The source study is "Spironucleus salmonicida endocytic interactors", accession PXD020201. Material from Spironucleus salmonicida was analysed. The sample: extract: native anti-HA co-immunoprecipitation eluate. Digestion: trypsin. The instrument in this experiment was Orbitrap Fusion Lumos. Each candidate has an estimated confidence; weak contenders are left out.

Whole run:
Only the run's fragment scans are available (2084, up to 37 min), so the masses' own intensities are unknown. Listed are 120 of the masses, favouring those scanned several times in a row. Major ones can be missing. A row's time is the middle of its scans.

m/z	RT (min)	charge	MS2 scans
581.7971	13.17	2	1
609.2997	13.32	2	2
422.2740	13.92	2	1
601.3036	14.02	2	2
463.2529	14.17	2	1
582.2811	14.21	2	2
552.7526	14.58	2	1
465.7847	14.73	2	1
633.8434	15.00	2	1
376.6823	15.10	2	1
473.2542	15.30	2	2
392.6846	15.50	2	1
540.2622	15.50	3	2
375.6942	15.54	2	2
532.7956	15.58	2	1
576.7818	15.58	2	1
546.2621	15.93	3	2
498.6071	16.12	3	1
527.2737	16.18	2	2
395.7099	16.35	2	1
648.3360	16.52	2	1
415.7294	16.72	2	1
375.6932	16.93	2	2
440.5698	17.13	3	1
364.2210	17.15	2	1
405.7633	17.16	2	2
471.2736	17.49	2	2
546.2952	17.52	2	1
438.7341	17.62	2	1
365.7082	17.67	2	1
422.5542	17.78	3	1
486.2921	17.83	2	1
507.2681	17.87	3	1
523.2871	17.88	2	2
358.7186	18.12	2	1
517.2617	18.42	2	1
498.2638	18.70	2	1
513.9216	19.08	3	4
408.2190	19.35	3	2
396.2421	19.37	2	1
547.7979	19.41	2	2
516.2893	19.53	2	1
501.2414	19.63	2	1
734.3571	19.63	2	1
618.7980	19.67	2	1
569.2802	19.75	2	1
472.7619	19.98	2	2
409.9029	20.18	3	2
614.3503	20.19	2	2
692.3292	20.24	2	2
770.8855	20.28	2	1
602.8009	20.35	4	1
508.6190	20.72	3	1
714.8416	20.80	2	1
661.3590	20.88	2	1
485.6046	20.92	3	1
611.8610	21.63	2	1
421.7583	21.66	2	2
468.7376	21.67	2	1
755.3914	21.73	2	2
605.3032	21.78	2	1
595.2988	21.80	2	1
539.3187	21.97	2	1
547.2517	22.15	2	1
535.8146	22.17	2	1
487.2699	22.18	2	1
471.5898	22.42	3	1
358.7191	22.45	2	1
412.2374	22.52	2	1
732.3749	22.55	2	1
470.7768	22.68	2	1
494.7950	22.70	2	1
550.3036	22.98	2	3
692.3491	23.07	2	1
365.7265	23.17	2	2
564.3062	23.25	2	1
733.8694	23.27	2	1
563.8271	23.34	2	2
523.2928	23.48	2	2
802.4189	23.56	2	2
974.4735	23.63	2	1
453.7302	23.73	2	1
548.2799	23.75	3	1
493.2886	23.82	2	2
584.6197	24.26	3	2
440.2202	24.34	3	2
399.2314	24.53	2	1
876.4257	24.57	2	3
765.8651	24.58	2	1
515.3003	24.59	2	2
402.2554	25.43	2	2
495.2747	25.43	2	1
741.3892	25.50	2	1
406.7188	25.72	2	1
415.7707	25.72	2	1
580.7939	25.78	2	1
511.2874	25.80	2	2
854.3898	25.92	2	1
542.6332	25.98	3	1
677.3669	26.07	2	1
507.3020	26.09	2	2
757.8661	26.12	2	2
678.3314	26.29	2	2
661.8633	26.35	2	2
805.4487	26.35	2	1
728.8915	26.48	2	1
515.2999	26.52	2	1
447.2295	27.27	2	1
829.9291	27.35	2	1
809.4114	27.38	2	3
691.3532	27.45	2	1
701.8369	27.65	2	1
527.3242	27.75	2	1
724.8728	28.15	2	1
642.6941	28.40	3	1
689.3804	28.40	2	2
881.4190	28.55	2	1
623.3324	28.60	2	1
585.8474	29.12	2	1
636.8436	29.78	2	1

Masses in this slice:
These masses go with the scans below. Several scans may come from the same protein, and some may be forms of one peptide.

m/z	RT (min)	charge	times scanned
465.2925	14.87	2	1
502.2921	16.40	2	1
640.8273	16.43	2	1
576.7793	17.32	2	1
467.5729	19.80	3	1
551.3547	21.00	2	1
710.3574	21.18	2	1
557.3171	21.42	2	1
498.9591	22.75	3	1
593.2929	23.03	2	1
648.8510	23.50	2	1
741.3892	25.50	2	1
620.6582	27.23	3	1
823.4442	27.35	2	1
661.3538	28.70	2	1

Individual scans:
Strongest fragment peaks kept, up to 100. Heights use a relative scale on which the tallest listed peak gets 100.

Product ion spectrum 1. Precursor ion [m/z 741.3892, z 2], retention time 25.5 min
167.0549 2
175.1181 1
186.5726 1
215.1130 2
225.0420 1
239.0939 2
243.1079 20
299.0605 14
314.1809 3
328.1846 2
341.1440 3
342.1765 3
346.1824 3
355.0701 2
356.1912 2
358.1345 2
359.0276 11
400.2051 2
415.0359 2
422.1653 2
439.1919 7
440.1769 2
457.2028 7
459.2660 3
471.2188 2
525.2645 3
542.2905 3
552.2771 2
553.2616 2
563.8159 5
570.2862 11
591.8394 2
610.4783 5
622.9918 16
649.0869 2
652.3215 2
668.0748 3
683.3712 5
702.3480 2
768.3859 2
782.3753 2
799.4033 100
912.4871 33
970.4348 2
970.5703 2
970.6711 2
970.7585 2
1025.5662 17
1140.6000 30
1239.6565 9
Potential peptides:
1. GGQVDIIPNEIGNR (confidence 99%)
Explained peaks:
m/z 175.1181: y1
m/z 346.1824: y3
m/z 459.2660: y4
m/z 702.3480: y6
m/z 799.4033: y7
m/z 400.2051: y7++
m/z 912.4871: y8
m/z 1025.5662: y9
m/z 1140.6000: y10
m/z 1239.6565: y11
m/z 243.1079: b3
m/z 342.1765: b4
m/z 457.2028: b5
m/z 570.2862: b6
m/z 683.3712: b7
m/z 782.3753: y7-NH3
m/z 439.1919: b5-H2O
m/z 440.1769: b5-NH3
m/z 552.2771: b6-H2O
m/z 553.2616: b6-NH3
m/z 215.1130: a3
m/z 314.1809: a4
m/z 542.2905: a6
m/z 328.1846: VDI internal
m/z 341.1440: PNE internal

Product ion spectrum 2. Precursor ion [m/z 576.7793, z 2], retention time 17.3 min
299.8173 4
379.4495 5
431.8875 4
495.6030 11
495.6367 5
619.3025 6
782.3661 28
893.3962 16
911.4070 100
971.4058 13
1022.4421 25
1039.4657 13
Potential peptides:
1. IQEYEDTVR (confidence 99%)
Explained peaks:
m/z 619.3025: y5
m/z 782.3661: y6
m/z 911.4070: y7
m/z 1039.4657: y8
m/z 893.3962: y7-H2O
m/z 1022.4421: y8-NH3

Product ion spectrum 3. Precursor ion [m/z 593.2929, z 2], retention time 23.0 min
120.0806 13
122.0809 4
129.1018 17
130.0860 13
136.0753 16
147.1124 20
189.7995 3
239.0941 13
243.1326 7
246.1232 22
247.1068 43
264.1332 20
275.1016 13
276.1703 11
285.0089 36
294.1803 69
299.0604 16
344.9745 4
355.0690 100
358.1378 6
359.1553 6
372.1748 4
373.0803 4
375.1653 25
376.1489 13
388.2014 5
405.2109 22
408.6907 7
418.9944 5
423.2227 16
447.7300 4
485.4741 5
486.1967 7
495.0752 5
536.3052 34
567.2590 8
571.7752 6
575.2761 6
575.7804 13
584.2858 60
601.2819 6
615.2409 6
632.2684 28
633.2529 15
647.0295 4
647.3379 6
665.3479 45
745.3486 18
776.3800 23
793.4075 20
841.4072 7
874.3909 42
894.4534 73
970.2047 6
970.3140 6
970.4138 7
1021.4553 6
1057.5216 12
Potential peptides:
1. QYTQELEFK (confidence 99%)
Explained peaks:
m/z 147.1124: y1
m/z 294.1803: y2
m/z 423.2227: y3
m/z 536.3052: y4
m/z 665.3479: y5
m/z 793.4075: y6
m/z 894.4534: y7
m/z 447.7300: y7++
m/z 1057.5216: y8
m/z 129.1018: y1-H2O
m/z 130.0860: y1-NH3
m/z 276.1703: y2-H2O
m/z 405.2109: y3-H2O
m/z 647.3379: y5-H2O
m/z 776.3800: y6-NH3
m/z 388.2014: y6-H2O++
m/z 275.1016: b2-NH3
m/z 375.1653: b3-H2O
m/z 376.1489: b3-NH3
m/z 632.2684: b5-H2O
m/z 633.2529: b5-NH3
m/z 745.3486: b6-H2O
m/z 874.3909: b7-H2O
m/z 1021.4553: b8-H2O
m/z 264.1332: a2
m/z 584.2858: precursor-H2O++
m/z 243.1326: EL internal
m/z 359.1553: TQE internal
m/z 372.1748: ELE internal
m/z 120.0806: immonium F
m/z 136.0753: immonium Y

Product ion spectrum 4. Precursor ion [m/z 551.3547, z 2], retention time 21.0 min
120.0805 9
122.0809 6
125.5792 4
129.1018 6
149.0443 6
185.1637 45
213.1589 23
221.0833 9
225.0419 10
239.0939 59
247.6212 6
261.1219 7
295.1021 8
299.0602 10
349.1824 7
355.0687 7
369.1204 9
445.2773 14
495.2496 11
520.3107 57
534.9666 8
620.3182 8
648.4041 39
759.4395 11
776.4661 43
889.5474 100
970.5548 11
Potential peptides:
1. IVIQKPYIK (confidence 99%)
Explained peaks:
m/z 520.3107: y4
m/z 648.4041: y5
m/z 776.4661: y6
m/z 889.5474: y7
m/z 445.2773: y7++
m/z 213.1589: b2
m/z 129.1018: y1-H2O
m/z 759.4395: y6-NH3
m/z 185.1637: a2
m/z 261.1219: PY internal

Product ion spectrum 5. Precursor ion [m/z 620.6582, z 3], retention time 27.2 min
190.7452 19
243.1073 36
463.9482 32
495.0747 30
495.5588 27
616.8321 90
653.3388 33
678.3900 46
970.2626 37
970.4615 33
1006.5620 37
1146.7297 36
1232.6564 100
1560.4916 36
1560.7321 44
Potential peptides:
1. NQASLNPENTIFDIKR (confidence 90%)
Explained peaks:
m/z 678.3900: y5
m/z 1006.5620: y8
m/z 1232.6564: y10
m/z 616.8321: y10++
m/z 243.1073: b2

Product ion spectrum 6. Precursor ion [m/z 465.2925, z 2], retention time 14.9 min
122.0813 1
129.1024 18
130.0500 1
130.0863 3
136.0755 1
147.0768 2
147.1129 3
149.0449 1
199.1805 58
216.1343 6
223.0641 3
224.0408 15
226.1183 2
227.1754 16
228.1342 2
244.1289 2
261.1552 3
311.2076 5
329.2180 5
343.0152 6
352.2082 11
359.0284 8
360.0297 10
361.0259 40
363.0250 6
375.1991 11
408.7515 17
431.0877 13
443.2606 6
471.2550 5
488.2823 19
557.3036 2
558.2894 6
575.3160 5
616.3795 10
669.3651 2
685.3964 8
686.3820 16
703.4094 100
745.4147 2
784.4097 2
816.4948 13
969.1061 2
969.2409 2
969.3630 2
Potential peptides:
1. LISKLNNK (confidence 99%)
Explained peaks:
m/z 147.1129: y1
m/z 261.1552: y2
m/z 375.1991: y3
m/z 488.2823: y4
m/z 616.3795: y5
m/z 703.4094: y6
m/z 352.2082: y6++
m/z 816.4948: y7
m/z 408.7515: y7++
m/z 227.1754: b2
m/z 129.1024: y1-H2O
m/z 130.0863: y1-NH3
m/z 244.1289: y2-NH3
m/z 471.2550: y4-NH3
m/z 685.3964: y6-H2O
m/z 686.3820: y6-NH3
m/z 199.1805: a2
m/z 216.1343: SK internal
m/z 228.1342: LN internal
m/z 311.2076: ISK-H2O internal
m/z 329.2180: ISK internal
m/z 443.2606: SKLN internal

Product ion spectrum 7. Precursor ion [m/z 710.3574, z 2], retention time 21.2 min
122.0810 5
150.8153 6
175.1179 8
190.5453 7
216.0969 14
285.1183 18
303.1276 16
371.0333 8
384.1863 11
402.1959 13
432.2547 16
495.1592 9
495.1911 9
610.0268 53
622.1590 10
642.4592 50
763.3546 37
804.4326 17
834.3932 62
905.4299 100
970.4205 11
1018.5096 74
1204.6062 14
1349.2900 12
Potential peptides:
1. TNSVIAASEDGSLR (confidence 99%)
Explained peaks:
m/z 175.1179: y1
m/z 432.2547: y4
m/z 763.3546: y7
m/z 834.3932: y8
m/z 905.4299: y9
m/z 1018.5096: y10
m/z 1204.6062: y12
m/z 216.0969: b2
m/z 303.1276: b3
m/z 402.1959: b4
m/z 285.1183: b3-H2O
m/z 384.1863: b4-H2O

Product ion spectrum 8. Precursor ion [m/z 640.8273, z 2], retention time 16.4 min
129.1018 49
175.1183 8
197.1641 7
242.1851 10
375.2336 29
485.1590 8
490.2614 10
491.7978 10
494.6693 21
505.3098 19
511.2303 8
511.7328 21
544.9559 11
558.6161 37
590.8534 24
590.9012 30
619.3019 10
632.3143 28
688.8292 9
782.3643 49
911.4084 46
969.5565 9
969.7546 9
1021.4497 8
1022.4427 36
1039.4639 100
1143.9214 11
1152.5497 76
Compared with scan 2, the neutral mass is about 128.10 Da heavier. Shared peaks include scan 2's y5, y6, y7 and y8.
Potential peptides:
1. KIQEYEDTVR (confidence 99%)
Explained peaks:
m/z 175.1183: y1
m/z 375.2336: y3
m/z 490.2614: y4
m/z 619.3019: y5
m/z 782.3643: y6
m/z 911.4084: y7
m/z 1039.4639: y8
m/z 1152.5497: y9
m/z 242.1851: b2
m/z 1021.4497: y8-H2O
m/z 1022.4427: y8-NH3
m/z 511.2303: y8-H2O++
m/z 632.3143: precursor-NH3++

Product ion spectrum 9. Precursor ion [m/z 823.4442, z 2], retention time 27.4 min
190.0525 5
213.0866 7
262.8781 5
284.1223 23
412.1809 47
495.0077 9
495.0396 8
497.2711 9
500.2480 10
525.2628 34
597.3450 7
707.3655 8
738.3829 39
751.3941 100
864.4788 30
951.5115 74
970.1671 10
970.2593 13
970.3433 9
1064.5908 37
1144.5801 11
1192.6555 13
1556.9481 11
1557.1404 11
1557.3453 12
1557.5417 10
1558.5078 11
Potential peptides:
1. AVPDAQISIPYASVSK (confidence 90%)
Explained peaks:
m/z 751.3941: y7
m/z 864.4788: y8
m/z 951.5115: y9
m/z 1064.5908: y10
m/z 1192.6555: y11
m/z 738.3829: y14++
m/z 213.0866: PD internal
m/z 284.1223: PDA internal
m/z 412.1809: PDAQ internal
m/z 525.2628: PDAQI internal

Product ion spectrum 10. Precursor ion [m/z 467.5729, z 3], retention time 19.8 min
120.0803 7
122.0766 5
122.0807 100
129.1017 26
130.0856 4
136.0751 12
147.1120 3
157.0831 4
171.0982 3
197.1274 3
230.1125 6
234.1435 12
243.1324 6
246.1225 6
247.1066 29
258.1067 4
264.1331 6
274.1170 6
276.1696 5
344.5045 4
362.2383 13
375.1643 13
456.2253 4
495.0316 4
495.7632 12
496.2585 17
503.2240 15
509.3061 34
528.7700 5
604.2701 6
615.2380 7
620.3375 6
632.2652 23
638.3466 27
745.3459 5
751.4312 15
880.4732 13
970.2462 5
Against scan 3, the neutral mass is about 215.13 Da heavier. Recurring here: that scan's y1. Moved by the same mass: scan 3's y2 to 509.3061 (y4 here), y3 to 638.3466 (y5 here), y4 to 751.4312 (y6 here), y5 to 880.4732 (y7 here).
Potential peptides:
1. QYTQELEFKSK (confidence 99%)
Explained peaks:
m/z 147.1120: y1
m/z 234.1435: y2
m/z 362.2383: y3
m/z 509.3061: y4
m/z 638.3466: y5
m/z 751.4312: y6
m/z 880.4732: y7
m/z 129.1017: y1-H2O
m/z 130.0856: y1-NH3
m/z 620.3375: y5-H2O
m/z 495.7632: y8-H2O++
m/z 496.2585: y8-NH3++
m/z 274.1170: b2-H2O
m/z 375.1643: b3-H2O
m/z 503.2240: b4-H2O
m/z 632.2652: b5-H2O
m/z 745.3459: b6-H2O
m/z 264.1331: a2
m/z 230.1125: TQ internal
m/z 243.1324: EL internal
m/z 258.1067: QE internal
m/z 276.1696: FK internal
m/z 120.0803: immonium F
m/z 136.0751: immonium Y

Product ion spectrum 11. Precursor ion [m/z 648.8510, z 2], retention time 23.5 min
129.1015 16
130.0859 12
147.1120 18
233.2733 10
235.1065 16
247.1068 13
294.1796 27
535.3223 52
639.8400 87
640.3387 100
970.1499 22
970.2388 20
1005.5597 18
Potential peptides:
1. QYNDKILQFK (confidence 90%)
Explained peaks:
m/z 147.1120: y1
m/z 294.1796: y2
m/z 535.3223: y4
m/z 1005.5597: y8
m/z 129.1015: y1-H2O
m/z 130.0859: y1-NH3
m/z 639.8400: precursor-H2O++
m/z 640.3387: precursor-NH3++

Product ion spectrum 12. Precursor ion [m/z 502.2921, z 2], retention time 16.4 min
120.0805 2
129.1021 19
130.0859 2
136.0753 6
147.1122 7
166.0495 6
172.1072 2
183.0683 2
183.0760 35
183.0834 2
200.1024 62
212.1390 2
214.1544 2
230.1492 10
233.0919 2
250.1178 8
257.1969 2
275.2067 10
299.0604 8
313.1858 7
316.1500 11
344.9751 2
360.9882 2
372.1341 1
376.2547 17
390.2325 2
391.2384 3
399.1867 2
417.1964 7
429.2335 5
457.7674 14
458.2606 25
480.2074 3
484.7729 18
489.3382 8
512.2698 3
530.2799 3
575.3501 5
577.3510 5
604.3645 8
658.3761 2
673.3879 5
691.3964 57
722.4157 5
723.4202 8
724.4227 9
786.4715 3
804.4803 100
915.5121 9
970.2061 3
Potential peptides:
1. AQLSDITKK (confidence 99%)
Explained peaks:
m/z 147.1122: y1
m/z 275.2067: y2
m/z 376.2547: y3
m/z 489.3382: y4
m/z 604.3645: y5
m/z 691.3964: y6
m/z 804.4803: y7
m/z 200.1024: b2
m/z 313.1858: b3
m/z 129.1021: y1-H2O
m/z 130.0859: y1-NH3
m/z 257.1969: y2-H2O
m/z 673.3879: y6-H2O
m/z 786.4715: y7-H2O
m/z 915.5121: y8-NH3
m/z 457.7674: y8-H2O++
m/z 458.2606: y8-NH3++
m/z 183.0760: b2-NH3
m/z 172.1072: a2
m/z 212.1390: TK-H2O internal
m/z 230.1492: TK internal
m/z 316.1500: LSD internal
m/z 417.1964: SDIT internal
m/z 429.2335: LSDI internal

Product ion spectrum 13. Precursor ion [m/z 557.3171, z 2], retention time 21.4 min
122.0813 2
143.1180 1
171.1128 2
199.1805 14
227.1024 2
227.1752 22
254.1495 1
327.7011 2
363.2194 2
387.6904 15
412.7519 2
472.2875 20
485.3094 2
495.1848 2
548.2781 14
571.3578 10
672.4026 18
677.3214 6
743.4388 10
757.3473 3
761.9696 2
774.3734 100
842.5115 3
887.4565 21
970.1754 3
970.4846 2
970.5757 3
Potential peptides:
1. IIIPEGTSQR (confidence 90%)
Explained peaks:
m/z 548.2781: y5
m/z 677.3214: y6
m/z 774.3734: y7
m/z 387.6904: y7++
m/z 887.4565: y8
m/z 227.1752: b2
m/z 757.3473: y7-NH3
m/z 199.1805: a2
m/z 227.1024: PE internal

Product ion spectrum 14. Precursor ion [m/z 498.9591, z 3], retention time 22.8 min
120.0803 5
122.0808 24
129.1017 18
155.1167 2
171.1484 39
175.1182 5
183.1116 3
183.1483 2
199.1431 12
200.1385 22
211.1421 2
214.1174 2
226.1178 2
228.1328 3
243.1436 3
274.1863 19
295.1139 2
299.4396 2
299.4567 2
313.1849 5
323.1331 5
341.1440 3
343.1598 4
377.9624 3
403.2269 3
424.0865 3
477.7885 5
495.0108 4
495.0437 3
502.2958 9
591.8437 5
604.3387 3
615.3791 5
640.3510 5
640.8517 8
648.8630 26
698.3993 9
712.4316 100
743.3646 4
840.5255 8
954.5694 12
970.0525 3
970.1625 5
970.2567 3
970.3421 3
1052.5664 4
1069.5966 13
Potential peptides:
1. VVNIDNKPIVEVR (confidence 99%)
Explained peaks:
m/z 175.1182: y1
m/z 274.1863: y2
m/z 403.2269: y3
m/z 502.2958: y4
m/z 615.3791: y5
m/z 712.4316: y6
m/z 840.5255: y7
m/z 954.5694: y8
m/z 477.7885: y8++
m/z 1069.5966: y9
m/z 591.8437: y10++
m/z 648.8630: y11++
m/z 698.3993: y12++
m/z 199.1431: b2
m/z 313.1849: b3
m/z 1052.5664: y9-NH3
m/z 640.3510: y11-NH3++
m/z 171.1484: a2
m/z 183.1483: PI-CO internal
m/z 200.1385: NI-CO internal
m/z 211.1421: PI internal
m/z 214.1174: VN internal
m/z 228.1328: NI internal
m/z 243.1436: NK internal
m/z 343.1598: NID internal

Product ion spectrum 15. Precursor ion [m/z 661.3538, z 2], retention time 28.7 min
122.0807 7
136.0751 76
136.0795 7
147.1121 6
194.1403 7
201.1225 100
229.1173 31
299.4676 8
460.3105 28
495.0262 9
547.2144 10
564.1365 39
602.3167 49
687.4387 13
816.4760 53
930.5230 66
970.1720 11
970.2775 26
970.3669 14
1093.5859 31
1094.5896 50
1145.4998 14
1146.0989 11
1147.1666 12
Potential peptides:
1. DLYNENLSLIK (confidence 99%)
Explained peaks:
m/z 147.1121: y1
m/z 460.3105: y4
m/z 687.4387: y6
m/z 816.4760: y7
m/z 930.5230: y8
m/z 1093.5859: y9
m/z 229.1173: b2
m/z 201.1225: a2
m/z 136.0751: immonium Y

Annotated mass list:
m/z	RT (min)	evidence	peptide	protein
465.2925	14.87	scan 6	LISKLNNK	Uncharacterized protein (V6LXT2)
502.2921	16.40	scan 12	AQLSDITKK	Uncharacterized protein (V6LXT2)
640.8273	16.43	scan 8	KIQEYEDTVR	Uncharacterized protein (V6LXT2)
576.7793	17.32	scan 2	IQEYEDTVR	Uncharacterized protein (V6LXT2)
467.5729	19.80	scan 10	QYTQELEFKSK	Uncharacterized protein (V6LXT2)
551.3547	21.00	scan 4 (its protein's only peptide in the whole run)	IVIQKPYIK	FAD/FMN dependent oxidoreductase (K7R5G9) (rests on one peptide)
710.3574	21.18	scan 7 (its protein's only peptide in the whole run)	TNSVIAASEDGSLR	U3 small nucleolar RNA interacting protein (V6LH89) (rests on one peptide)
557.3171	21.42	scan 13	IIIPEGTSQR	Uncharacterized protein (V6LTV6)
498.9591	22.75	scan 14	VVNIDNKPIVEVR	Heat shock protein 70 (A0A9P8RYE9)
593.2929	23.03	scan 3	QYTQELEFK	Uncharacterized protein (V6LXT2)
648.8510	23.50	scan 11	QYNDKILQFK	Uncharacterized protein (V6LXT2)
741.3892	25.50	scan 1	GGQVDIIPNEIGNR	Heat shock protein 70 (A0A9P8RYE9)
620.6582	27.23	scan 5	NQASLNPENTIFDIKR	Heat shock protein 70 (A0A9P8RYE9)
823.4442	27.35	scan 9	AVPDAQISIPYASVSK	Uncharacterized protein (V6LTV6)
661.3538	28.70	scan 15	DLYNENLSLIK	Uncharacterized protein (V6LXT2)

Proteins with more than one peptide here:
- Scans 1, 5 and 14: 3 peptides of Heat shock protein 70 (SS50377_23526, A0A9P8RYE9). These scans cover residues 27-40, 62-77 and 99-111 of its 641 residues.
- Scans 2, 3, 6, 8, 10, 11, 12 and 15: 8 peptides of Uncharacterized protein (SS50377_10285, V6LXT2). These scans cover residues 232-252, 289-309 and 358-374 of its 374 residues.
- Scans 9 and 13: 2 peptides of Uncharacterized protein (SS50377_12657, V6LTV6). These scans cover residues 18-33 and 263-272 of its 395 residues.